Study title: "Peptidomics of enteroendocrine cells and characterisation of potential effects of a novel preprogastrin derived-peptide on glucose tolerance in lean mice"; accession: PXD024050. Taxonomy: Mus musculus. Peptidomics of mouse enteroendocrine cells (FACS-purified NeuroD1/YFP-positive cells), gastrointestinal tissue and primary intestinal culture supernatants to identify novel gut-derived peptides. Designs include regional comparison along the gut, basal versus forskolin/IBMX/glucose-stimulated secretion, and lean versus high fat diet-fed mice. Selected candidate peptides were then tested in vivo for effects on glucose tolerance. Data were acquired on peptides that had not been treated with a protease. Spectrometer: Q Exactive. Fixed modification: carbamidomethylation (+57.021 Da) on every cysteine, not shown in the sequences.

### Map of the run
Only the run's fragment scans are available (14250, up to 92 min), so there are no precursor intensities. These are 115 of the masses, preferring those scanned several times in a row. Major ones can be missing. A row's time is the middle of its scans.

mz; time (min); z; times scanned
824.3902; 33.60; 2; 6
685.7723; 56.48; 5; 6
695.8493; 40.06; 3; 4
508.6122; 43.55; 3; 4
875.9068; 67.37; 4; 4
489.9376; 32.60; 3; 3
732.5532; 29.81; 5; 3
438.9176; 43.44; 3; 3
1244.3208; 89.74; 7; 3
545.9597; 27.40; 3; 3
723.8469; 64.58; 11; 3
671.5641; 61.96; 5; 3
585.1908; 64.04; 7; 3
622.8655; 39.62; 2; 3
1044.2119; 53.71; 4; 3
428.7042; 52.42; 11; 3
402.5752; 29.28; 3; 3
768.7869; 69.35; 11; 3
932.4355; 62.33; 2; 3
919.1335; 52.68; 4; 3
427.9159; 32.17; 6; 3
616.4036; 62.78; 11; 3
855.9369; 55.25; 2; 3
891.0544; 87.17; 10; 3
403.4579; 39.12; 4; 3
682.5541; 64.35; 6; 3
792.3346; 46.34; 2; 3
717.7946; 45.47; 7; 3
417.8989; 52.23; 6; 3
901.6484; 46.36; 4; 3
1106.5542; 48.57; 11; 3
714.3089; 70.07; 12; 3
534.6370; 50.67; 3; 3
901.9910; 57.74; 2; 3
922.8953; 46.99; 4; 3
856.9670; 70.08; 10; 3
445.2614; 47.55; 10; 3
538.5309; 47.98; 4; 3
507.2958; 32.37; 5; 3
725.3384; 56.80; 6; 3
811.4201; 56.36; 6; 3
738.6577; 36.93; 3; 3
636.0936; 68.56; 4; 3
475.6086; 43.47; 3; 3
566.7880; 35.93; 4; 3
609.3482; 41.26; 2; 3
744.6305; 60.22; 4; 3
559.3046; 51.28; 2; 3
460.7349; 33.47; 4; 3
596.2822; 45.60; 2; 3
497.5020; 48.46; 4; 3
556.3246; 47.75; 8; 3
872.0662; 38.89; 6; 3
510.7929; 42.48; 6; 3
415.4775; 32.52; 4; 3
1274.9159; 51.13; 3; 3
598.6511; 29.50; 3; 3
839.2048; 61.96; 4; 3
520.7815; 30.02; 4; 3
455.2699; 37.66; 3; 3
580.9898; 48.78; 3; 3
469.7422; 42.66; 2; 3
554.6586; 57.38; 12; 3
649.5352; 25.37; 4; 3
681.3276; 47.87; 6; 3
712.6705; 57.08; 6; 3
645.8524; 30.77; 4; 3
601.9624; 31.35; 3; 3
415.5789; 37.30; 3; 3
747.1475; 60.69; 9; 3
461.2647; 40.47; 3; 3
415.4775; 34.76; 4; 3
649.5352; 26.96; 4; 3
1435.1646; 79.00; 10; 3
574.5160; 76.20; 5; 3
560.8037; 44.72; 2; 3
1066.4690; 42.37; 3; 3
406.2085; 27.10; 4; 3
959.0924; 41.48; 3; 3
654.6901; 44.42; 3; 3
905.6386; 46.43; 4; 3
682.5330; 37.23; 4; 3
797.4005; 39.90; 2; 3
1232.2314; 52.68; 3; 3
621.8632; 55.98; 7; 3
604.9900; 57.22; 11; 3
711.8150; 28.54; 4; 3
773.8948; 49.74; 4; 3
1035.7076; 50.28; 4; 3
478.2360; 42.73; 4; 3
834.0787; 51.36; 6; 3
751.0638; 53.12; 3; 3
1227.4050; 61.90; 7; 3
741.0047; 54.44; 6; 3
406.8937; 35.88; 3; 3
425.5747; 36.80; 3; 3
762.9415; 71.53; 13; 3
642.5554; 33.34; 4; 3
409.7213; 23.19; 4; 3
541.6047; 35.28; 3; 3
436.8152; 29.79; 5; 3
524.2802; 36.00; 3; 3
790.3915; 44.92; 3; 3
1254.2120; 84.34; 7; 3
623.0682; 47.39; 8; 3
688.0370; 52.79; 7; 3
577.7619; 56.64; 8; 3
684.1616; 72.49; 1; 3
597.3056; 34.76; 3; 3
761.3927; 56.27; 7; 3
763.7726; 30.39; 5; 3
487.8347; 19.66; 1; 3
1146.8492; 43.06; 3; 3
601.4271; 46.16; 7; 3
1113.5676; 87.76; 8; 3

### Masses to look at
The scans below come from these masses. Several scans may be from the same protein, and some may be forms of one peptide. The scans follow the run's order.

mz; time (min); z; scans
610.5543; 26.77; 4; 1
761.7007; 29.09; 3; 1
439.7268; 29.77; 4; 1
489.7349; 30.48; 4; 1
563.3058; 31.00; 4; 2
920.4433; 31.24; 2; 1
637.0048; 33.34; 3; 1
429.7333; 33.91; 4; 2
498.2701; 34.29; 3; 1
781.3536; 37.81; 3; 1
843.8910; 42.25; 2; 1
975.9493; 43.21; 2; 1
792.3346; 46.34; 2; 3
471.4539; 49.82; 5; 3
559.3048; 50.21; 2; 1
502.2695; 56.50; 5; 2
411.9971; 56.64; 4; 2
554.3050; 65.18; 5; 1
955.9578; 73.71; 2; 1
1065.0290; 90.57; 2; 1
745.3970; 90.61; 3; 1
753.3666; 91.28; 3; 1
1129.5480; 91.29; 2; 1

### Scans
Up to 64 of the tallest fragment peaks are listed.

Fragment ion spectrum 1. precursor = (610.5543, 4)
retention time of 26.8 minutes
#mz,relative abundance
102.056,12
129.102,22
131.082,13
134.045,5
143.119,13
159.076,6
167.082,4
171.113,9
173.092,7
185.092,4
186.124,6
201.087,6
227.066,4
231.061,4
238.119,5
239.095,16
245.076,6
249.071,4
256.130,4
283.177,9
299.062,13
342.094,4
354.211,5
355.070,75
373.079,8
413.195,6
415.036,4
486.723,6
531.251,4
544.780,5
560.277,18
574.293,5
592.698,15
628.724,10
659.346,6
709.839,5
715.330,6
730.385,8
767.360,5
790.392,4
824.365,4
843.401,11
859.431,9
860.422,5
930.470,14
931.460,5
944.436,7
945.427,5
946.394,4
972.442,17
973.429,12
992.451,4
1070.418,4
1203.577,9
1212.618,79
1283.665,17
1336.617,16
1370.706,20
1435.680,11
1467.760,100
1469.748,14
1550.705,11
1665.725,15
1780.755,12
Putative peptide: SAERSPSQEPSAPGKAEAVGEQAR, 99%
Protein: Eukaryotic translation initiation factor 3 subunit B (Eif3b, Q8JZQ9)
Matched peaks: 1467.76: y(15), 1212.62: y(12), 1370.71: y(14), 560.28: y(5), 1283.67: y(13), 972.44: b(9), 930.47: y(9), 131.08: a(2), 143.12: internal-AV-CO, 102.06: imm E, 843.40: b(8), 859.43: y(8), 283.18: internal-PGK, 171.11: internal-AV, 730.39: y(7), 173.09: internal-AE-CO, 715.33: b(7), 159.08: b(2), 201.09: internal-AE, 413.20: b(8)-H2O++, 486.72: b(9)++, 186.12: internal-GK, 659.35: y(6), 238.12: internal-PSA-H2O, 931.46: b(19)-H2O++, 354.21: internal-APGK, 167.08: internal-SP-H2O, 185.09: internal-SP, 531.25: b(5), 256.13: internal-PSA, 790.39: y(16)-NH3++

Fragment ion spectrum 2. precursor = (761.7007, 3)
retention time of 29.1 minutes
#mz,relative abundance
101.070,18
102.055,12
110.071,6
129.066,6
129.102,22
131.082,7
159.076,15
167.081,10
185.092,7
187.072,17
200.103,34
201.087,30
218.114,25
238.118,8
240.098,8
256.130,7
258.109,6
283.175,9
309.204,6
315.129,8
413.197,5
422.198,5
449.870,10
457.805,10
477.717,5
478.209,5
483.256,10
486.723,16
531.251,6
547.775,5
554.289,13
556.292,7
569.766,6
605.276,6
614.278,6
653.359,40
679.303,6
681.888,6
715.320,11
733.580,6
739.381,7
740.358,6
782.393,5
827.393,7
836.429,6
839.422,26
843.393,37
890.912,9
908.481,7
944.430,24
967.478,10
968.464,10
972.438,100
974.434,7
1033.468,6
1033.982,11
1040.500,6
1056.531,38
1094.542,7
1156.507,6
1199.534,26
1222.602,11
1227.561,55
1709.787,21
Against scan 1, this peptide measures about 156.11 Da lighter. Recurring here: scan 1's b(2), b(5), b(8), b(9) and b(9)++. Shifted by that mass: scan 1's y(12) to 1056.53 (y(11) here).
Putative peptide: SAERSPSQEPSAPGKAEAVGEQA, 90%
Protein: Eukaryotic translation initiation factor 3 subunit B (Eif3b, Q8JZQ9)
Matched peaks: 972.44: b(9), 1227.56: b(12), 1056.53: y(11), 843.39: b(8), 200.10: y(2)-H2O, 201.09: y(2)-NH3, 218.11: y(2), 1709.79: b(17), 101.07: imm Q, 187.07: internal-GE, 486.72: b(9)++, 159.08: b(2), 554.29: internal-PGKAEA, 102.06: imm E, 167.08: internal-SP-H2O, 483.26: internal-PGKAE, 890.91: b(18)++, 283.18: internal-PGK, 240.10: internal-QE-H2O, 315.13: internal-GEQ, 238.12: internal-PSA-H2O, 256.13: internal-PSA, 131.08: a(2), 185.09: internal-SP, 258.11: internal-QE, 605.28: b(12)-H2O++, 614.28: b(12)++, 1156.51: b(11), 569.77: b(11)-H2O++, 531.25: b(5), 478.21: b(9)-NH3++, 413.20: b(8)-H2O++, 422.20: b(8)++, 477.72: b(9)-H2O++

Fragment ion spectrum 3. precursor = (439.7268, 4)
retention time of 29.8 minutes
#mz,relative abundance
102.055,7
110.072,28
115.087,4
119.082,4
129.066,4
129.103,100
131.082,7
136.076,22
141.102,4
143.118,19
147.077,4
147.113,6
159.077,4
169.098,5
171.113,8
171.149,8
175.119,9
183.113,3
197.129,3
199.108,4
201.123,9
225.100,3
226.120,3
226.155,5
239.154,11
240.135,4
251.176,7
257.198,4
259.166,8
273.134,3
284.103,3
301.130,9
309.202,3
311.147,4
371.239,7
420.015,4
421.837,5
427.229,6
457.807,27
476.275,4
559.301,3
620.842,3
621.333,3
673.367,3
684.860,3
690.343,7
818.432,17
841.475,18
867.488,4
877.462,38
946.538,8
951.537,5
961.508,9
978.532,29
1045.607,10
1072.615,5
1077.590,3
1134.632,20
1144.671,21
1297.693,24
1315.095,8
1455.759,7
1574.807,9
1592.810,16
Putative peptide: YHSAYGVHGSKHRTR, 99%
Protein: Protein YIF1A (Yif1a, Q91XB7)
Matched peaks: 978.53: y(8), 110.07: imm H, 1297.69: y(11), 136.08: imm Y, 1134.63: y(10), 841.48: y(7), 1592.81: y(14), 301.13: b(2), 961.51: y(8)-NH3, 1574.81: y(14)-H2O, 175.12: y(1), 1455.76: y(13), 1077.59: y(9), 559.30: y(10)-NH3++, 684.86: y(12)++, 273.13: a(2)

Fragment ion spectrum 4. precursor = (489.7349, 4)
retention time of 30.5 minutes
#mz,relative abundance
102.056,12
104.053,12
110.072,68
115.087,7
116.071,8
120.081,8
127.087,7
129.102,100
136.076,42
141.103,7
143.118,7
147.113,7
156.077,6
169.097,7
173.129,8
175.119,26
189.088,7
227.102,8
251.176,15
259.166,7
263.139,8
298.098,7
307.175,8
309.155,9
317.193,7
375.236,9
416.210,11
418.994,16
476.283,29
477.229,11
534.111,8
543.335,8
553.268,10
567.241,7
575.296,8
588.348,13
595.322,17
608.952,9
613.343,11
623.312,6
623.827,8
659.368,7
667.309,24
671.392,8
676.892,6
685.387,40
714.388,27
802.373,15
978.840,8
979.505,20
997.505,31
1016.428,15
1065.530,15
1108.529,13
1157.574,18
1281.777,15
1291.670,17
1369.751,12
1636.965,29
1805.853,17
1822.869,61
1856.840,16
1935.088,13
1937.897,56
Putative peptide: VCRHNYEGPETHTSLR, 99%
Protein: H-2 class II histocompatibility antigen, A beta chain (H2-Ab1, P14483)
Matched peaks: 110.07: imm H, 136.08: imm Y, 997.51: y(9), 476.28: y(4), 714.39: y(6), 175.12: y(1), 667.31: b(5), 979.51: y(9)-H2O, 1856.84: y(15), 1016.43: b(8), 1108.53: y(10)-H2O, 102.06: imm E, 613.34: y(5), 416.21: b(3), 553.27: b(4), 375.24: y(3), 307.18: y(5)++

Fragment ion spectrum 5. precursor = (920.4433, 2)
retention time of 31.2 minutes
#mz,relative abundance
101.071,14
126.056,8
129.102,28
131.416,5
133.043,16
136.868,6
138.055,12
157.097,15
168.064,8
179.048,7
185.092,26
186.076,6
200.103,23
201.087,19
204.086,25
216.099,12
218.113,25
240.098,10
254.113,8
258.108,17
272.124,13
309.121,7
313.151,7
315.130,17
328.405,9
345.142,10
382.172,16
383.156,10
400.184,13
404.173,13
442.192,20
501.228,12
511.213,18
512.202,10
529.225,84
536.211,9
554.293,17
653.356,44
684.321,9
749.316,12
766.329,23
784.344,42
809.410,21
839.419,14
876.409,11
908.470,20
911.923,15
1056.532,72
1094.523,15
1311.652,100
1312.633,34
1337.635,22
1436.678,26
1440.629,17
Against scan 2, this peptide measures about 443.21 Da lighter. Recurring here: scan 2's y(2) and y(11). Shifted by that mass: scan 2's b(8) to 400.18 (b(4) here), b(9) to 529.23 (b(5) here), b(12) to 784.34 (b(8) here).
Putative peptide: SPSQEPSAPGKAEAVGEQA, 90%
Protein: Eukaryotic translation initiation factor 3 subunit B (Eif3b, Q8JZQ9)
Matched peaks: 1311.65: y(14), 529.23: b(5), 1056.53: y(11), 784.34: b(8), 185.09: b(2), 218.11: y(2), 200.10: y(2)-H2O, 766.33: b(8)-H2O, 1337.64: b(14), 442.19: internal-PSQE, 201.09: y(2)-NH3, 511.21: b(5)-H2O, 554.29: internal-PGKAEA, 315.13: internal-GEQ, 258.11: internal-QE, 382.17: b(4)-H2O, 911.92: prec-NH3++, 157.10: a(2), 101.07: imm Q, 400.18: b(4), 404.17: y(4), 272.12: b(3), 501.23: a(5), 216.10: internal-SQ, 240.10: internal-QE-H2O, 345.14: internal-SQE, 383.16: b(4)-NH3, 512.20: b(5)-NH3, 254.11: b(3)-H2O, 313.15: internal-PSQ

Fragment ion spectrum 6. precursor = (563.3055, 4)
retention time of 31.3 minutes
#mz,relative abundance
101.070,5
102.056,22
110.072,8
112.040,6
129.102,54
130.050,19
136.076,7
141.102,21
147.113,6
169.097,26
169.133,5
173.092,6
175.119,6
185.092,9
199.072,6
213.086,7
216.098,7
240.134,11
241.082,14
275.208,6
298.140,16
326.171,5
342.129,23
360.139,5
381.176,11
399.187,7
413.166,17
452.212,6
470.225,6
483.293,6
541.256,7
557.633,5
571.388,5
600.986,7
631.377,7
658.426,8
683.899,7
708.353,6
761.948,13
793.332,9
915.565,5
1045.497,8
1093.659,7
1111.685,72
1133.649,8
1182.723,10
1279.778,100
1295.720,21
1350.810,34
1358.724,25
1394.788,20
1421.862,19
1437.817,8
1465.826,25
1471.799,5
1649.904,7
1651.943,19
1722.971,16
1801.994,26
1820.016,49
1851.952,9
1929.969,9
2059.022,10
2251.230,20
Putative peptide: (+42.01)-SETAPAETAAPAPVEKSPAKKK, 99%
Protein: Histone H1.5 (H1-5, P43276)
Matched peaks: 1279.78: y(12), 1111.69: y(10), 129.10: y(1)-H2O, 1820.02: y(18), 1350.81: y(13), 169.10: internal-AP, 342.13: b(3)-H2O, 102.06: a(1), 141.10: internal-AP-CO, 130.05: b(1), 1651.94: y(16), 1421.86: y(14), 413.17: b(4)-H2O, 1722.97: y(17), 298.14: internal-PAE, 241.08: b(2)-H2O, 761.95: y(15)++, 240.13: internal-APA, 1182.72: y(11), 185.09: internal-SP, 658.43: y(6), 631.38: y(12)-H2O++, 399.19: internal-ETAP, 1093.66: y(10)-H2O, 275.21: y(2), 147.11: y(1), 173.09: internal-TA, 470.23: internal-PAETA, 571.39: y(5), 915.57: y(8), 326.17: internal-PVE, 360.14: b(3)

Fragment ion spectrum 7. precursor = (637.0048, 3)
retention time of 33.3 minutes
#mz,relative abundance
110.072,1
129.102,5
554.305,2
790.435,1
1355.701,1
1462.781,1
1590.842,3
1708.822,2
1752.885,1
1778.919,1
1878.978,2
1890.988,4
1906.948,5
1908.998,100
Putative peptide: (+42.01)-ASTGASRSLAASPRPPQGR, 60%
Protein: Dolichol-phosphate mannosyltransferase subunit 1 (Dpm1, O70152), if the peptide is right
Matched peaks: 1909.00: prec, 1590.84: y(16)-NH3, 554.31: y(5), 790.44: y(7)-NH3, 1355.70: b(14), 1778.92: y(18)-NH3, 1462.78: y(14)-NH3

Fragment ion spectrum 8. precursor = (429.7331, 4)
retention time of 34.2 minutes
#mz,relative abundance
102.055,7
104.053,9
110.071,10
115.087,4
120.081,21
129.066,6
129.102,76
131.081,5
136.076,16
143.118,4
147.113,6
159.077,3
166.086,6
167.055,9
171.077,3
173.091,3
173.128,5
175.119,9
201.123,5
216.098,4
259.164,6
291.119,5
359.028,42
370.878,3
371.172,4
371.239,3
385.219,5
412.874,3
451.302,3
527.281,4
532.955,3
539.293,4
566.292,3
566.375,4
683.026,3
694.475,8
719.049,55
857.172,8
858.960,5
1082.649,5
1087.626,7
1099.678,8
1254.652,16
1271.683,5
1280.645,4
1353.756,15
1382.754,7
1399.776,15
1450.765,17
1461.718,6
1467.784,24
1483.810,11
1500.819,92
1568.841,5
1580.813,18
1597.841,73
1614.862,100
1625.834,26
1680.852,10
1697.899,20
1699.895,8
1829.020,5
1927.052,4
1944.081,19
Putative peptide: TNTKGKRRGTRYMF, 90%
Protein: Large ribosomal subunit protein eL21 (Rpl21, O09167)
Matched peaks: 1614.86: y(13), 1500.82: y(12), 1597.84: y(13)-NH3, 120.08: imm F, 136.08: imm Y, 1254.65: y(10)-NH3, 1399.78: y(11), 1483.81: y(12)-NH3, 104.05: imm M, 1382.75: y(11)-NH3, 166.09: y(1), 131.08: internal-GT-CO, 385.22: b(7)-NH3++, 1271.68: y(10), 216.10: b(2), 159.08: internal-GT

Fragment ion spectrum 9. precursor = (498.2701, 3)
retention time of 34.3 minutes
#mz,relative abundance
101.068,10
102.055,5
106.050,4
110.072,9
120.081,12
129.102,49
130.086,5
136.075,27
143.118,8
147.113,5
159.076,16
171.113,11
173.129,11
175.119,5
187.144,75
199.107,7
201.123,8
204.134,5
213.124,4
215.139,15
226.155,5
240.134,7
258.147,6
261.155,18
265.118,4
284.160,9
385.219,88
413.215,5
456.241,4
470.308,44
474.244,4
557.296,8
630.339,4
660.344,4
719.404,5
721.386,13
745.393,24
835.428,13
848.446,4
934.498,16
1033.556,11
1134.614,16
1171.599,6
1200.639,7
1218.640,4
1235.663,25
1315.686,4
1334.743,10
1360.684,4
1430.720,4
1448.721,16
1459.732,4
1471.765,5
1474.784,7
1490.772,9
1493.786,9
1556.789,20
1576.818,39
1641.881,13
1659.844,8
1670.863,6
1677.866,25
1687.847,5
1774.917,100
Putative peptide: SAVTTVVNPKYEGK, 99%
Protein: Integrin beta-1 (Itgb1, P09055)
Matched peaks: 129.10: y(1)-H2O, 136.08: imm Y, 1235.66: y(11), 934.50: y(8), 1134.61: y(10), 159.08: b(2), 721.39: y(6), 835.43: y(7), 240.13: b(3)-H2O, 258.15: b(3), 102.06: imm E, 204.13: y(2), 147.11: y(1), 130.09: y(1)-NH3, 1218.64: y(11)-NH3
Apparently also in the isolation window: TLPTKETIEQEKRSEIS (4+, m/z 498.02): 106.05: y(1), 215.14: b(2), 719.40: y(6), 848.45: y(7), 1448.72: y(12), 1576.82: y(13), 1641.88: b(14), 1677.87: y(14), 1774.92: y(15)

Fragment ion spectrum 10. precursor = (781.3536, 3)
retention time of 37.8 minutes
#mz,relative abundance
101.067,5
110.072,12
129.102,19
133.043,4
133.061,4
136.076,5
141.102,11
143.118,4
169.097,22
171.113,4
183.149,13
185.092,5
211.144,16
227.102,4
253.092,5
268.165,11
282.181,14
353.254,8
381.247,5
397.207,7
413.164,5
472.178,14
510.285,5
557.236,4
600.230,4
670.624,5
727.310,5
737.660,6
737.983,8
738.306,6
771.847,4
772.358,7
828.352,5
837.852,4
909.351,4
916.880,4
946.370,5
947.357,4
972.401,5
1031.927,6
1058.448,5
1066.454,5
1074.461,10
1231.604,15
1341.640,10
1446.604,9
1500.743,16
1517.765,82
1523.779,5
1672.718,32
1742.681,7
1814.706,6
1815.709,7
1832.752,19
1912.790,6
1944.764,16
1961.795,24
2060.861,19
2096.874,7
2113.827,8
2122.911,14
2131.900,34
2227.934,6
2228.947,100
Putative peptide: LPAVECPEGESVKCSVQHDSN, 99%
Protein: Ig-like domain-containing protein (Q9DCD9)
Matched peaks: 2228.95: y(20), 2131.90: y(19), 1672.72: y(15), 1961.80: y(17), 169.10: internal-PA, 1832.75: y(16), 2060.86: y(18), 1944.76: y(17)-NH3, 211.14: b(2), 282.18: b(3), 472.18: y(4), 183.15: a(2), 110.07: imm H, 268.17: internal-PAV, 141.10: internal-PA-CO, 1074.46: y(9), 353.25: a(4), 397.21: internal-PAVE, 1815.71: y(16)-NH3, 828.35: y(15)-NH3++, 413.16: internal-PEGE, 381.25: b(4), 946.37: y(8), 1066.45: y(19)++, 253.09: internal-HD, 972.40: y(17)-H2O++, 143.12: internal-AV-CO, 916.88: y(16)++, 600.23: y(5), 171.11: internal-AV, 557.24: internal-PAVEC, 227.10: internal-PE, 133.06: y(1), 133.04: imm C(cam)

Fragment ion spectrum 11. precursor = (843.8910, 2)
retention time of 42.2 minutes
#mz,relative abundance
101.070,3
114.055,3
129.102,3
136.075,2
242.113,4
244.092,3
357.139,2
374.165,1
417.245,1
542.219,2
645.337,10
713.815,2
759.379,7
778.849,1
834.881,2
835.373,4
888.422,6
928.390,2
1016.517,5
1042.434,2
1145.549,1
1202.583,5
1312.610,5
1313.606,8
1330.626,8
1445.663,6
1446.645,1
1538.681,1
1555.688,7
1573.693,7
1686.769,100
Putative peptide: (+42.01)-AQDQGEKENPMREL, 99%
Protein: Large ribosomal subunit protein uL5 (Rpl11, Q9CXW4)
Matched peaks: 1686.77: prec, 645.34: y(5), 1313.61: y(11)-NH3, 1330.63: y(11), 1555.69: b(13), 759.38: y(6), 888.42: y(7), 1445.66: y(12), 1202.58: y(10), 1016.52: y(8), 1312.61: y(11)-H2O, 242.11: b(2), 835.37: prec-NH3++, 114.06: b(1), 101.07: imm Q, 244.09: internal-QD, 1042.43: b(9), 357.14: b(3), 542.22: b(5), 713.82: b(12)++, 834.88: prec-H2O++, 928.39: b(8), 417.25: y(3), 1145.55: y(9), 778.85: y(13)-NH3++

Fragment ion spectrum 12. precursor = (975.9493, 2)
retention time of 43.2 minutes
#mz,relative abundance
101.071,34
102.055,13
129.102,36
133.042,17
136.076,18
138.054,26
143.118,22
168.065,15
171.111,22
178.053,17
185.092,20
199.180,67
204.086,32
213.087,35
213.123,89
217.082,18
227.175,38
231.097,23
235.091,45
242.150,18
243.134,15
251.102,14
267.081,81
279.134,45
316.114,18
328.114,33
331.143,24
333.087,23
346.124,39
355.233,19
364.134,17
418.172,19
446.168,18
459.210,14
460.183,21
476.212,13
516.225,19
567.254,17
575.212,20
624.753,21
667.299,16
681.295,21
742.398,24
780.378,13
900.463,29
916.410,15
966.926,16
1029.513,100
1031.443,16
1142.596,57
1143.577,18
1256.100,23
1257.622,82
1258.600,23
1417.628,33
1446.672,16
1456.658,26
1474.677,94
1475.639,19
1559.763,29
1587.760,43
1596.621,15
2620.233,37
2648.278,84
Putative peptide: IIQACRGTELDCGIETD, 99%
Protein: Caspase-3 (Casp3, P70677)
Matched peaks: 1029.51: b(9), 1474.68: b(13), 1257.62: b(11), 199.18: a(2), 1142.60: b(10), 235.09: y(2), 1587.76: b(14), 346.12: y(3)-H2O, 227.18: b(2), 213.09: internal-TE-H2O, 101.07: imm Q, 900.46: b(8), 1559.76: a(14), 1456.66: b(13)-H2O, 331.14: internal-CGI, 742.40: b(6), 231.10: internal-TE, 333.09: internal-DCG, 143.12: internal-GI-CO, 171.11: internal-GI, 460.18: internal-CGIE, 355.23: b(3), 516.23: y(5)-H2O, 446.17: internal-LDCG, 242.15: internal-IQ, 217.08: y(2)-H2O, 133.04: imm C(cam), 364.13: y(3), 1446.67: a(13), 243.13: internal-EL, 459.21: y(4)-H2O, 102.06: imm E

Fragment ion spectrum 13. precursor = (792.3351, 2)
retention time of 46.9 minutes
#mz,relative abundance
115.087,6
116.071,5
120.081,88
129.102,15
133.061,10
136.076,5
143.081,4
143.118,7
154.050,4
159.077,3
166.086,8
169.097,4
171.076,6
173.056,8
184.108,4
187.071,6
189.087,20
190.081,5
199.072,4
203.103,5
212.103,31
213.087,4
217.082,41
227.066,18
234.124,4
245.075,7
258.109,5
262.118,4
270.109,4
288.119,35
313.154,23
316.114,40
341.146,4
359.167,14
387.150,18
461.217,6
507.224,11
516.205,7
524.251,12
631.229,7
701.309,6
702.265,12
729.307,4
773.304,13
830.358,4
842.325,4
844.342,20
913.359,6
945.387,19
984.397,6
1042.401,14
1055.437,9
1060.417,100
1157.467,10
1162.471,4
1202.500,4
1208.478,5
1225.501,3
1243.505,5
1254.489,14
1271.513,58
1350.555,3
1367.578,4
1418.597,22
Putative peptide: SEAAADREDDPNFF, 99%
Protein: Glutamate dehydrogenase 1, mitochondrial (Glud1, P26443)
Matched peaks: 1060.42: b(10), 120.08: imm F, 1271.51: b(12), 217.08: b(2), 288.12: b(3), 212.10: internal-PN, 313.15: y(2), 1418.60: b(13), 189.09: a(2), 945.39: b(9), 227.07: internal-ED-H2O, 1254.49: b(12)-NH3, 1042.40: b(10)-H2O, 524.25: y(4), 507.22: y(4)-NH3, 1157.47: b(11), 166.09: y(1), 516.21: internal-DRED, 245.08: internal-ED, 187.07: internal-AD, 115.09: internal-AA-CO, 258.11: internal-AAD, 1208.48: y(10)-NH3, 1367.58: y(12), 213.09: internal-DP, 143.08: internal-AA, 199.07: b(2)-H2O, 184.11: internal-PN-CO, 270.11: b(3)-H2O, 234.12: internal-NF-CO, 341.15: b(4)-H2O, 830.36: b(8), 262.12: internal-NF, 1225.50: y(10), 159.08: internal-AD-CO, 1350.56: y(12)-NH3

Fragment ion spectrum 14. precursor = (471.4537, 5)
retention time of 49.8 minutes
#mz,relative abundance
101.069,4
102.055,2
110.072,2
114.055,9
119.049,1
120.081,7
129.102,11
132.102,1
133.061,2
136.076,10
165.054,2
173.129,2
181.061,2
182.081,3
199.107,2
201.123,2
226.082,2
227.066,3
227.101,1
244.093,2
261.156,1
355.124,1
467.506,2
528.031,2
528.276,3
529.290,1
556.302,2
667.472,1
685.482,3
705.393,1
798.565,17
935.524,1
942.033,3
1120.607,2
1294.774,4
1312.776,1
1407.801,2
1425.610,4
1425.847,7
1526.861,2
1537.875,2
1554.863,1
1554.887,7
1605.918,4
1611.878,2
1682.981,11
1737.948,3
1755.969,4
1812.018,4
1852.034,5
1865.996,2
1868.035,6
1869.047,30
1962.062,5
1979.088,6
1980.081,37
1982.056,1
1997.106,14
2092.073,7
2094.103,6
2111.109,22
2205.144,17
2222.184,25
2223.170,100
Relative to scan 11, the neutral mass is about 666.46 Da heavier. Recurring here: that scan's b(1). Shifted by that mass: scan 11's y(6) to 1425.85 (y(11) here), y(7) to 1554.89 (y(12) here), y(8) to 1682.98 (y(13) here), y(9) to 1812.02 (y(14) here), y(10) to 1869.05 (y(15) here).
Putative peptide: (+42.01)-AQDQGEKENPMRELRIRKL, 99%
Protein: Large ribosomal subunit protein uL5 (Rpl11, Q9CXW4)
Matched peaks: 2223.17: y(18)-NH3, 1980.08: y(16)-NH3, 1869.05: y(15), 798.57: y(6), 1997.11: y(16), 1682.98: y(13), 114.06: b(1), 1425.85: y(11), 1554.89: y(12), 1979.09: y(16)-H2O, 1852.03: y(15)-NH3, 1294.77: y(10)-NH3, 1812.02: y(14), 685.48: y(5), 1120.61: y(18)++, 244.09: internal-QD, 1537.88: y(12)-NH3, 102.06: imm E, 132.10: y(1)

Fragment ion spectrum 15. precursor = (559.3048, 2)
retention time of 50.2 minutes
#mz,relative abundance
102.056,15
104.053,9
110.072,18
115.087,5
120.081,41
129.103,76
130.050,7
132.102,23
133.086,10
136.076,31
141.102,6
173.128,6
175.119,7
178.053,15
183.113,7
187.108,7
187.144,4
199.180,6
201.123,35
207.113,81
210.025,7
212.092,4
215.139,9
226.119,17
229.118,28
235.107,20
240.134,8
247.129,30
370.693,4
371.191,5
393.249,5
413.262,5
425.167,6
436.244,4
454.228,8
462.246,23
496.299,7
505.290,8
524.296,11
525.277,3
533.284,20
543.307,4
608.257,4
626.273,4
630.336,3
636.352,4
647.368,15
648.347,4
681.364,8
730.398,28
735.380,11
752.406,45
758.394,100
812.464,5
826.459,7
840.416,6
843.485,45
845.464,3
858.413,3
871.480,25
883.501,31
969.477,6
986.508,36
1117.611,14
Putative peptide: SFARAPQLDL, 99%
Protein: Secretogranin-1 (Chgb, P16014)
Matched peaks: 758.39: b(7), 207.11: a(2), 843.49: a(8), 120.08: imm F, 986.51: b(9), 883.50: y(8), 247.13: y(2), 730.40: a(7), 229.12: y(2)-H2O, 871.48: b(8), 462.25: b(4), 132.10: y(1), 235.11: b(2), 533.28: b(5), 226.12: internal-PQ, 505.29: a(5), 454.23: internal-PQLD, 969.48: b(9)-NH3, 812.46: y(7), 371.19: b(7)-NH3++, 370.69: b(7)-H2O++, 436.24: b(8)++, 630.34: b(6)

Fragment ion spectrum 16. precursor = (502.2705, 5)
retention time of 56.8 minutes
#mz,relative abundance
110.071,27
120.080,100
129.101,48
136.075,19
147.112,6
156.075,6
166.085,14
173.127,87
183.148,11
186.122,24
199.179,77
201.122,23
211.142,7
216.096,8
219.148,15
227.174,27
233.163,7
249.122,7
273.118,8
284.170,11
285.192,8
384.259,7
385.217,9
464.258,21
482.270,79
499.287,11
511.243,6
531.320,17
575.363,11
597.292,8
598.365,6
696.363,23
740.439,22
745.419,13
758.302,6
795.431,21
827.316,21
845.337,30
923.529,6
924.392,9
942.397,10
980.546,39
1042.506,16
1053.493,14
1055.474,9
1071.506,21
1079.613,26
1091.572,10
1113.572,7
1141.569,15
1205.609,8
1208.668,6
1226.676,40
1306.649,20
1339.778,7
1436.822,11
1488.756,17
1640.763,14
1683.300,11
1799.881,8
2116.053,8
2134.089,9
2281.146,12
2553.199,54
Putative peptide: IIFEEHSQSPLFVGKVVDPTHK, 99%
Protein: Alpha-1-antitrypsin 1-5 (Serpina1e, Q00898)
Matched peaks: 120.08: imm F, 482.27: y(4), 199.18: a(2), 129.10: y(1)-H2O, 1226.68: y(11), 980.55: y(9), 110.07: imm H, 227.17: b(2), 1079.61: y(10), 186.12: internal-GK, 696.36: y(6), 464.26: y(4)-H2O, 795.43: y(7), 1071.51: b(9), 1053.49: b(9)-H2O, 2281.15: y(20), 183.15: internal-PL-CO, 284.17: y(2), 1436.82: y(13), 385.22: y(3), 2134.09: y(19), 285.19: internal-VGK, 597.29: y(5), 2116.05: y(19)-H2O, 216.10: internal-SQ, 384.26: internal-VGKV, 211.14: internal-PL, 1208.67: y(11)-H2O, 147.11: y(1), 923.53: y(8)

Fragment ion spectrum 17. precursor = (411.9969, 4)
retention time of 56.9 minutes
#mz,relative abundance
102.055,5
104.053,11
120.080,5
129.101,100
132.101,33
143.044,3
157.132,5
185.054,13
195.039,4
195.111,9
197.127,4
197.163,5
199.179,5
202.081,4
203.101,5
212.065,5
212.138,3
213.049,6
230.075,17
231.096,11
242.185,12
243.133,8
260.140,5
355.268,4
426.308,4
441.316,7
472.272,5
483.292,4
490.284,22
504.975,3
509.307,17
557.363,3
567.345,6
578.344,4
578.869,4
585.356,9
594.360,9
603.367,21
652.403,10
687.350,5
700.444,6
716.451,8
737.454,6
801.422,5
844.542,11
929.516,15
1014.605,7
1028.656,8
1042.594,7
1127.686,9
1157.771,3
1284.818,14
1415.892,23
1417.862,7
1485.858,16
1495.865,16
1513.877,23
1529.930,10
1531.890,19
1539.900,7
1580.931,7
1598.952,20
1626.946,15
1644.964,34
Putative peptide: DNMKKALKLLKTEL, 99%
Protein: Anterior gradient protein 2 homolog (Agr2, O88312)
Matched peaks: 1644.96: prec, 132.10: y(1), 1415.89: y(12), 1513.88: b(13), 490.28: y(4), 603.37: y(5), 230.08: b(2), 1495.87: b(13)-H2O, 929.52: b(8), 844.54: y(7), 104.05: imm M, 1529.93: y(13), 585.36: y(5)-H2O, 716.45: y(6), 243.13: y(2)-H2O, 1028.66: y(9), 1014.61: a(9), 1042.59: b(9), 441.32: internal-KKAL, 213.05: b(2)-NH3, 472.27: y(4)-H2O, 801.42: b(7), 102.06: imm E, 212.07: b(2)-H2O, 202.08: a(2), 355.27: internal-LKL, 578.34: b(10)++

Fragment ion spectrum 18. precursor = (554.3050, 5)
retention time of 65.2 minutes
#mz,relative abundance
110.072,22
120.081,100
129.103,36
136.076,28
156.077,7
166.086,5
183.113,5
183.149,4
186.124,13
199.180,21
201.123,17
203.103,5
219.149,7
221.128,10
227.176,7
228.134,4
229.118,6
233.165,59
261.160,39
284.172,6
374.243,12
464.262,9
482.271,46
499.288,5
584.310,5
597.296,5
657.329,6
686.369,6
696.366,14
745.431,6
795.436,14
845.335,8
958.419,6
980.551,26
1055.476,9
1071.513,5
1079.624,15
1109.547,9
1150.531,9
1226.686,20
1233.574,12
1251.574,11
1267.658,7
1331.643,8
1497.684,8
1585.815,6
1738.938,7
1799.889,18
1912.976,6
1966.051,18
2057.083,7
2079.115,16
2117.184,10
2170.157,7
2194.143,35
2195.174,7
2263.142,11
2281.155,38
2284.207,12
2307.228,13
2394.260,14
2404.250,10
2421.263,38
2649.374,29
Against scan 16, the neutral mass is about 260.17 Da heavier. The peaks in common include scan 16's y(4), y(5), y(6), y(7), y(9), y(10), y(11) and y(20). Moved by the same mass: scan 16's y(19) to 2394.26 (y(21) here).
Putative peptide: LFIIFEEHSQSPLFVGKVVDPTHK, 99%
Protein: Alpha-1-antitrypsin 1-5 (Serpina1e, Q00898)
Matched peaks: 120.08: imm F, 233.17: a(2), 482.27: y(4), 261.16: b(2), 2281.16: y(20), 129.10: y(1)-H2O, 980.55: y(9), 110.07: imm H, 199.18: internal-II-CO, 1226.69: y(11), 1079.62: y(10), 795.44: y(7), 696.37: y(6), 2394.26: y(21), 186.12: internal-GK, 374.24: b(3), 2263.14: y(20)-H2O, 464.26: y(4)-H2O, 227.18: internal-II, 1738.94: y(16), 284.17: y(2), 745.43: b(6)-H2O, 657.33: b(11)-H2O++, 597.30: y(5)

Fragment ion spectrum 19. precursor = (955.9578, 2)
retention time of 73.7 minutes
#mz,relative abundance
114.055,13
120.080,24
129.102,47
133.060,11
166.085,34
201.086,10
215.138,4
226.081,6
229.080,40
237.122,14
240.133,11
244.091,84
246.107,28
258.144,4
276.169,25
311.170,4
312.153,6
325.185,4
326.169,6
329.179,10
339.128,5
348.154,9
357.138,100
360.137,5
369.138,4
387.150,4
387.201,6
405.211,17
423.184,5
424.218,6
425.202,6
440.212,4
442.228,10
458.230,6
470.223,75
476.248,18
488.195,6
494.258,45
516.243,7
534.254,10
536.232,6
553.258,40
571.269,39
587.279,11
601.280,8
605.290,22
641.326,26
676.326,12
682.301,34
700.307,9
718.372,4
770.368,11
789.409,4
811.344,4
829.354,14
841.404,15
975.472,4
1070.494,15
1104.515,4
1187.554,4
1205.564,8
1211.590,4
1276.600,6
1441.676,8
Putative peptide: (+42.01)-ADQLTEEQIAEFKEAF, 99%
Protein: Calmodulin-1 (Calm1, P0DP26) (or a close relative)
Matched peaks: 357.14: b(3), 244.09: internal-DQ, 470.22: b(4), 494.26: y(4), 229.08: b(2), 553.26: b(5)-H2O, 571.27: b(5), 166.09: y(1), 682.30: b(6)-H2O, 641.33: y(5), 276.17: internal-FK, 120.08: imm F, 476.25: y(4)-H2O, 405.21: internal-EFK, 1070.49: b(9), 841.40: y(7), 237.12: y(2), 829.35: b(7), 114.06: b(1), 770.37: y(6), 240.13: internal-KE-H2O, 534.25: internal-EFKE, 201.09: a(2), 329.18: internal-KEA, 442.23: a(4), 700.31: b(6), 348.15: y(3)-H2O, 1441.68: y(12), 387.20: internal-EFK-H2O, 488.20: internal-TEEQ, 339.13: b(3)-H2O, 360.14: internal-TEE, 215.14: internal-LT, 1211.59: y(10), 811.34: b(7)-H2O, 311.17: internal-KEA-H2O, 258.14: internal-KE, 369.14: internal-EEQ-H2O, 387.15: internal-EEQ

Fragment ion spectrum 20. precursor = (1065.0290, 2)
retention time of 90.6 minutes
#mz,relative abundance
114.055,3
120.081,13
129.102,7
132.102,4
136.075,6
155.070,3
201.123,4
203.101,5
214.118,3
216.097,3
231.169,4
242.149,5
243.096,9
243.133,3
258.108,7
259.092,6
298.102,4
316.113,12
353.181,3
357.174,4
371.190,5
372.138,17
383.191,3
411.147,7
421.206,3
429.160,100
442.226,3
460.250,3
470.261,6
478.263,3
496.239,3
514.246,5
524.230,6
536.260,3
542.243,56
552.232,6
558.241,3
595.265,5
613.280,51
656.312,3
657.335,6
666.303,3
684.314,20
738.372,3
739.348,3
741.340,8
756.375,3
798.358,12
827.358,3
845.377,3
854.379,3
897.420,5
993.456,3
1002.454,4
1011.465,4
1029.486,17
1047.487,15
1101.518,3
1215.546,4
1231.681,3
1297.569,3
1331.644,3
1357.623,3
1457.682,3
Putative peptide: (+42.01)-AEEGIAAGGVMDVNTALQEVL, 99%
Protein: Small ribosomal subunit protein eS12 (Rps12, P63323)
Matched peaks: 429.16: b(4), 542.24: b(5), 613.28: b(6), 684.31: b(7), 372.14: b(3), 316.11: internal-EEG, 798.36: b(9), 243.10: b(2), 741.34: b(8), 258.11: internal-QE, 411.15: b(4)-H2O, 524.23: b(5)-H2O, 259.09: internal-EE, 470.26: y(4)-H2O, 595.27: b(6)-H2O, 897.42: b(10), 371.19: internal-LQE, 242.15: internal-LQ, 514.25: a(5), 298.10: internal-EEG-H2O, 231.17: y(2), 132.10: y(1), 357.17: internal-QEV, 666.30: b(7)-H2O, 353.18: internal-LQE-H2O, 216.10: internal-NT, 442.23: internal-ALQE, 114.06: b(1), 214.12: internal-VN

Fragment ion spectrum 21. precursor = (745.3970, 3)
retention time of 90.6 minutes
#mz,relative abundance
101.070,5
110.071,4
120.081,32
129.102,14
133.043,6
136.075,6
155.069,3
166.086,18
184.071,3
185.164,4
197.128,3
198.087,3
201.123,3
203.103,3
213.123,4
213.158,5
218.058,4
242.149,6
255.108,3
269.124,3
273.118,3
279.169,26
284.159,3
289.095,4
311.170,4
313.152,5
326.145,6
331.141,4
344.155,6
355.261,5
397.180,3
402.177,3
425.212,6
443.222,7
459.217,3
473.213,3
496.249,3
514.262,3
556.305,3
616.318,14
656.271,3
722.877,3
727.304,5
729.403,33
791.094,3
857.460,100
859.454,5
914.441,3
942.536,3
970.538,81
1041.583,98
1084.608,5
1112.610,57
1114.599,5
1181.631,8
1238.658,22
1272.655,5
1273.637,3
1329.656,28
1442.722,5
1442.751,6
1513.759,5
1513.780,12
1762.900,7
Putative peptide: (+42.01)-AFRQALQLAACGLAGGSAAVLF, 99%
Protein: Serine/threonine-protein phosphatase PGAM5, mitochondrial (Pgam5, Q8BX10)
Matched peaks: 857.46: b(7), 1041.58: b(9), 970.54: b(8), 1112.61: b(10), 729.40: b(6), 120.08: imm F, 1329.66: b(12), 279.17: y(2), 166.09: y(1), 616.32: b(5), 1513.78: b(14), 1442.75: b(13), 133.04: imm C(cam), 242.15: internal-LQ, 213.16: internal-VL, 1272.66: b(11), 101.07: imm Q, 331.14: internal-CGL, 289.10: internal-ACG, 218.06: internal-CG, 185.16: internal-VL-CO, 402.18: internal-ACGL, 273.12: internal-AGGS

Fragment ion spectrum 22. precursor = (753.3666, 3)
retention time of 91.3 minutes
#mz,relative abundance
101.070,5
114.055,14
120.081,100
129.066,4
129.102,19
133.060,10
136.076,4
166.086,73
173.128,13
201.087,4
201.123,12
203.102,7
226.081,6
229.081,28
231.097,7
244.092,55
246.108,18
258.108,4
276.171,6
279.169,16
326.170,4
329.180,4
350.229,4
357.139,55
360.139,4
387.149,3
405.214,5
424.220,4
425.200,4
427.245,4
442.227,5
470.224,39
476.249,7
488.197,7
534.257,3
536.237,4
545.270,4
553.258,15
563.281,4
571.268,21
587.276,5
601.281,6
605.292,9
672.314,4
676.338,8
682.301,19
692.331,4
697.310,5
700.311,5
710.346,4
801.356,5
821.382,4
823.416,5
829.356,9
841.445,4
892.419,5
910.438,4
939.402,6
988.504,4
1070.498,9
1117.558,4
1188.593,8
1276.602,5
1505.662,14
Compared with scan 19, the neutral mass is about 347.18 Da heavier. Shared peaks include scan 19's b(2), b(3), b(4), b(5), b(6), b(7), b(9) and y(1). Moved by the same mass: scan 19's y(4) to 841.45 (y(7) here), y(5) to 988.50 (y(8) here), y(6) to 1117.56 (y(9) here), y(7) to 1188.59 (y(10) here).
Putative peptide: (+42.01)-ADQLTEEQIAEFKEAFSLF, 99%
Protein: Calmodulin-1 (Calm1, P0DP26) (or a close relative)
Matched peaks: 120.08: imm F, 166.09: y(1), 357.14: b(3), 244.09: internal-DQ, 470.22: b(4), 229.08: b(2), 571.27: b(5), 682.30: b(6)-H2O, 279.17: y(2), 553.26: b(5)-H2O, 114.06: b(1), 173.13: internal-SL-CO, 201.12: internal-SL, 1070.50: b(9), 829.36: b(7), 1188.59: y(10), 203.10: internal-TE-CO, 488.20: internal-TEEQ, 476.25: internal-AEFK, 231.10: internal-TE, 939.40: b(8)-H2O, 276.17: internal-FK, 700.31: b(6), 801.36: a(7), 405.21: internal-EFK, 442.23: a(4), 101.07: imm Q, 360.14: internal-TEE, 201.09: a(2), 258.11: internal-EQ, 841.45: y(7), 672.31: a(6), 329.18: internal-KEA, 1117.56: y(9), 988.50: y(8), 387.15: internal-EEQ, 534.26: internal-EFKE

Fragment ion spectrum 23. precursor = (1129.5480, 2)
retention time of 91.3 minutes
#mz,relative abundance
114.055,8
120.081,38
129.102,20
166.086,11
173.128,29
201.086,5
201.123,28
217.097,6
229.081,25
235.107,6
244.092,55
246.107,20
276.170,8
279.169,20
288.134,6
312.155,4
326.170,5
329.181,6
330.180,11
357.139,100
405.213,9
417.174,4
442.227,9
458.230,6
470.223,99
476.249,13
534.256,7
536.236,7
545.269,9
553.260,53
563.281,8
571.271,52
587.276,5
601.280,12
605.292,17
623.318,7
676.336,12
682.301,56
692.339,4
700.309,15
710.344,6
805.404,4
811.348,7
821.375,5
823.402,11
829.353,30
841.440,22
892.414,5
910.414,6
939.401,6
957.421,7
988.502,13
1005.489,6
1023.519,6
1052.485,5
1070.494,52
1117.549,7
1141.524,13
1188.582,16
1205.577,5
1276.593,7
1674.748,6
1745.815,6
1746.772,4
Same neutral mass as scan 22, in a different charge state and at about the same time. The peaks in common include scan 22's b(7), b(9), y(1), y(2), y(7), y(8), y(9) and y(10).
Putative peptide: (+42.01)-ADQLTEEQIAEFKEAFSLF, 99%
Protein: Calmodulin-1 (Calm1, P0DP26) (or a close relative)
Matched peaks: 357.14: b(3), 470.22: b(4), 682.30: b(6)-H2O, 244.09: internal-DQ, 553.26: b(5)-H2O, 571.27: b(5), 1070.49: b(9), 120.08: imm F, 829.35: b(7), 173.13: internal-SL-CO, 201.12: internal-SL, 229.08: b(2), 841.44: y(7), 279.17: y(2), 1188.58: y(10), 700.31: b(6), 988.50: y(8), 476.25: internal-AEFK, 1141.52: b(10), 166.09: y(1), 442.23: a(4), 405.21: internal-EFK, 114.06: b(1), 276.17: internal-FK, 957.42: b(8), 811.35: b(7)-H2O, 1117.55: y(9), 534.26: internal-EFKE, 939.40: b(8)-H2O, 217.10: internal-FS-H2O, 329.18: internal-KEA, 235.11: internal-FS, 1745.82: b(15), 201.09: a(2), 1052.49: b(9)-H2O

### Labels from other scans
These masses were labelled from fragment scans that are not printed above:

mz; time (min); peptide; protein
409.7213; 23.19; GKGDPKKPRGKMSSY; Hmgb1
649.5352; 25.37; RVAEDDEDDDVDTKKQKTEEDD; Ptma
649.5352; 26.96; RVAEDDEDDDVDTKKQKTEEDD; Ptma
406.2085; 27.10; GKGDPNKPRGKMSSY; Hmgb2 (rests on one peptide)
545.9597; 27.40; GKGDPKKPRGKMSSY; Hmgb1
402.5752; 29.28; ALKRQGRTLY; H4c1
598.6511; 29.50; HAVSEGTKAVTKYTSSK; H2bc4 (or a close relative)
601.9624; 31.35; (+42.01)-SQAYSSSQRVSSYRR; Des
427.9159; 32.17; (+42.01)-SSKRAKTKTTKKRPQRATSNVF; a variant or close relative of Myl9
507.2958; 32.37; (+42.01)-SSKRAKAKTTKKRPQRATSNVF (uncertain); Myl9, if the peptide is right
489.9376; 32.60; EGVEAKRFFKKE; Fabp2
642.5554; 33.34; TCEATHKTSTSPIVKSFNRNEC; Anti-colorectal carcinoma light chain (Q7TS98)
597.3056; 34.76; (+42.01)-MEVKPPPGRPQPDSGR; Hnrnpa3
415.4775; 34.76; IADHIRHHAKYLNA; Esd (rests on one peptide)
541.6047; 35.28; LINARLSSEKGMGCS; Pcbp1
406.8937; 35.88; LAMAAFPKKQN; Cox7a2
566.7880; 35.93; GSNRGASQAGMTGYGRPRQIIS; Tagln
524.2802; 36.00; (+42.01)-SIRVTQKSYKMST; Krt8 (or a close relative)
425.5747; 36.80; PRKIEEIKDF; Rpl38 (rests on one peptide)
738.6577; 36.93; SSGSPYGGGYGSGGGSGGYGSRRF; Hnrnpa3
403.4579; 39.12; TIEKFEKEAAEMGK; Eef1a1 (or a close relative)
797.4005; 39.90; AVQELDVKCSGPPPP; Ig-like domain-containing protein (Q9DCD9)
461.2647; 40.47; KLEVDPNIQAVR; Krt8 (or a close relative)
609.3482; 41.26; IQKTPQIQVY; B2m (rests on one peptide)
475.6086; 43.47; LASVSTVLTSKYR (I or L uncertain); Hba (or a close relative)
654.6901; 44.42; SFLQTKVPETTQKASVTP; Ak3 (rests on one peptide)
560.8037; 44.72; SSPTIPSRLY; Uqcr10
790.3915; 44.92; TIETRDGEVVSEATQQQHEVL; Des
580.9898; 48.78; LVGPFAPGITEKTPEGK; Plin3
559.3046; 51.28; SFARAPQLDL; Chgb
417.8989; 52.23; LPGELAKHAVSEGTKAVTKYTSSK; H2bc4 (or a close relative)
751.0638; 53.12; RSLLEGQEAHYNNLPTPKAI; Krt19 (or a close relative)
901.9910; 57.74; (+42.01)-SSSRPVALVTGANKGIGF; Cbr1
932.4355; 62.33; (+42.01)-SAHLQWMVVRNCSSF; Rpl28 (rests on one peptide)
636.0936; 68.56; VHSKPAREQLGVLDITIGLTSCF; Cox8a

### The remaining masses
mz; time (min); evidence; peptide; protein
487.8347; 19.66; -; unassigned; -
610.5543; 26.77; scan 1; SAERSPSQEPSAPGKAEAVGEQAR; Eif3b
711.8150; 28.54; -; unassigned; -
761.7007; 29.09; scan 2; SAERSPSQEPSAPGKAEAVGEQA; Eif3b
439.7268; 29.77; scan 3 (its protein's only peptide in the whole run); YHSAYGVHGSKHRTR; Yif1a (rests on one peptide)
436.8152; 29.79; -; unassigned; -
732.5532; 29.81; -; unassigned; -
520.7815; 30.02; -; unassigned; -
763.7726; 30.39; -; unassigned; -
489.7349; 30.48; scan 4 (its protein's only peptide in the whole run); VCRHNYEGPETHTSLR; H2-Ab1 (rests on one peptide)
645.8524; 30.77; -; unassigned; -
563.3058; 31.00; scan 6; (+42.01)-SETAPAETAAPAPVEKSPAKKK; H1-5
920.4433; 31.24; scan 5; SPSQEPSAPGKAEAVGEQA; Eif3b
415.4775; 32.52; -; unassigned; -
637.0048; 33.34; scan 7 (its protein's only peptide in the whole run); (+42.01)-ASTGASRSLAASPRPPQGR (uncertain); Dpm1, if the peptide is right (rests on one peptide)
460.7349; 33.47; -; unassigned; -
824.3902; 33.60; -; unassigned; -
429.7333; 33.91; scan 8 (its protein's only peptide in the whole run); TNTKGKRRGTRYMF; Rpl21 (rests on one peptide)
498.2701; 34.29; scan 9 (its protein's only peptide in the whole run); SAVTTVVNPKYEGK; Itgb1 (rests on one peptide)
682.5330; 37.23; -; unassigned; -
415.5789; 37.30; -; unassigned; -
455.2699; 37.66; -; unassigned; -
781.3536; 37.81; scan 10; LPAVECPEGESVKCSVQHDSN; Ig-like domain-containing protein (Q9DCD9)
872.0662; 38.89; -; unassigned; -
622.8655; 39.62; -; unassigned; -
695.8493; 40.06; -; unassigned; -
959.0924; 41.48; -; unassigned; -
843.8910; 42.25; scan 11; (+42.01)-AQDQGEKENPMREL; Rpl11
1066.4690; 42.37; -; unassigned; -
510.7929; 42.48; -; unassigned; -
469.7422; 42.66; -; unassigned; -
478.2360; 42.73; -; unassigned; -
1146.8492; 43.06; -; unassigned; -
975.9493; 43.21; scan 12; IIQACRGTELDCGIETD; Casp3
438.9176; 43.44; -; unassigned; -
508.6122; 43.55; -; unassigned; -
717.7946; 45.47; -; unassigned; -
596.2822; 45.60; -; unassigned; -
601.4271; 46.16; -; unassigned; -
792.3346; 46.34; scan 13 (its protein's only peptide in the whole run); SEAAADREDDPNFF; Glud1 (rests on one peptide)
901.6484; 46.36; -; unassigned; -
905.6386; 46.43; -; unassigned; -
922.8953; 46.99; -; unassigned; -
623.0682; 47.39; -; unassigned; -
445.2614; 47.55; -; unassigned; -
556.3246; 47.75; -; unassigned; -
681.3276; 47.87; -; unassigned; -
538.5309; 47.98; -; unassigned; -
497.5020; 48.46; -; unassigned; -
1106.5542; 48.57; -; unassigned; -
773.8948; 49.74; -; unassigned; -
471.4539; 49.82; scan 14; (+42.01)-AQDQGEKENPMRELRIRKL; Rpl11
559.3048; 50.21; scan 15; SFARAPQLDL; Chgb
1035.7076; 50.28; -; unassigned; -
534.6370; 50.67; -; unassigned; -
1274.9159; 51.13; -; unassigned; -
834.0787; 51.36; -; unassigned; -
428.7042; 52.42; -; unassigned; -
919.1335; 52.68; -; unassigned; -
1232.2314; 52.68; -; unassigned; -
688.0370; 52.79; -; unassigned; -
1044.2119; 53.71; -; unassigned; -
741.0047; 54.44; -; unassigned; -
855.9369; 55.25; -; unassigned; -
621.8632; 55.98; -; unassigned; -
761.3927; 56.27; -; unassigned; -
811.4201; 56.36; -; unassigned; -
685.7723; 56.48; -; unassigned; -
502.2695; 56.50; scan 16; IIFEEHSQSPLFVGKVVDPTHK; Serpina1e
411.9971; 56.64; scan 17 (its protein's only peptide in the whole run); DNMKKALKLLKTEL; Agr2 (rests on one peptide)
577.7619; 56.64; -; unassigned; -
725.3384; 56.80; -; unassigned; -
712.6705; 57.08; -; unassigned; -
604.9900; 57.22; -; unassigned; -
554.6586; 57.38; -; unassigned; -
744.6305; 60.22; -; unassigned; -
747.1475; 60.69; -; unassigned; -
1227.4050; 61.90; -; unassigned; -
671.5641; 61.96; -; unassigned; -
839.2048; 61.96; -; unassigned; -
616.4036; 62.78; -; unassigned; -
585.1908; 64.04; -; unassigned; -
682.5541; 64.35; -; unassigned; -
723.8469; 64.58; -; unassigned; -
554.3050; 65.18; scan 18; LFIIFEEHSQSPLFVGKVVDPTHK; Serpina1e
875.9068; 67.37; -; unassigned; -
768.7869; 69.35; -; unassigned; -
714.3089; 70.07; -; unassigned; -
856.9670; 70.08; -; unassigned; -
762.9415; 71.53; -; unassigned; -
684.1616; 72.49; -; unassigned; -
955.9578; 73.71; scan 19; (+42.01)-ADQLTEEQIAEFKEAF; Calm1 (or a close relative)
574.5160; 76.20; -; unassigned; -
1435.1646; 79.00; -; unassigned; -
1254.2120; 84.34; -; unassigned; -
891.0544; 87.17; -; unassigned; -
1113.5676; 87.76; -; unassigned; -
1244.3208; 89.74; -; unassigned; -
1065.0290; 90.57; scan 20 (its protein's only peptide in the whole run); (+42.01)-AEEGIAAGGVMDVNTALQEVL; Rps12 (rests on one peptide)
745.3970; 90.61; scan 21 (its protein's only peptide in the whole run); (+42.01)-AFRQALQLAACGLAGGSAAVLF; Pgam5 (rests on one peptide)
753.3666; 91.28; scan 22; (+42.01)-ADQLTEEQIAEFKEAFSLF; Calm1 (or a close relative)
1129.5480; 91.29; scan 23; (+42.01)-ADQLTEEQIAEFKEAFSLF; Calm1 (or a close relative)

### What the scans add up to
- Scans 1, 2 and 5: 3 peptides of Eukaryotic translation initiation factor 3 subunit B (Eif3b, Q8JZQ9). These scans cover residues 84-107 of its 803 residues.
- Scans 11 and 14: 2 peptides of Large ribosomal subunit protein uL5 (Rpl11, Q9CXW4). These scans cover residues 2-20 of its 178 residues.
- Scans 16 and 18: 2 peptides of Alpha-1-antitrypsin 1-5 (Serpina1e, Q00898). These scans cover residues 390-413 of its 413 residues.
- Scans 19, 22 and 23: 2 peptides of Calmodulin-1 (Calm1, P0DP26). These scans cover residues 2-20 of its 149 residues. Each could also come from a close relative.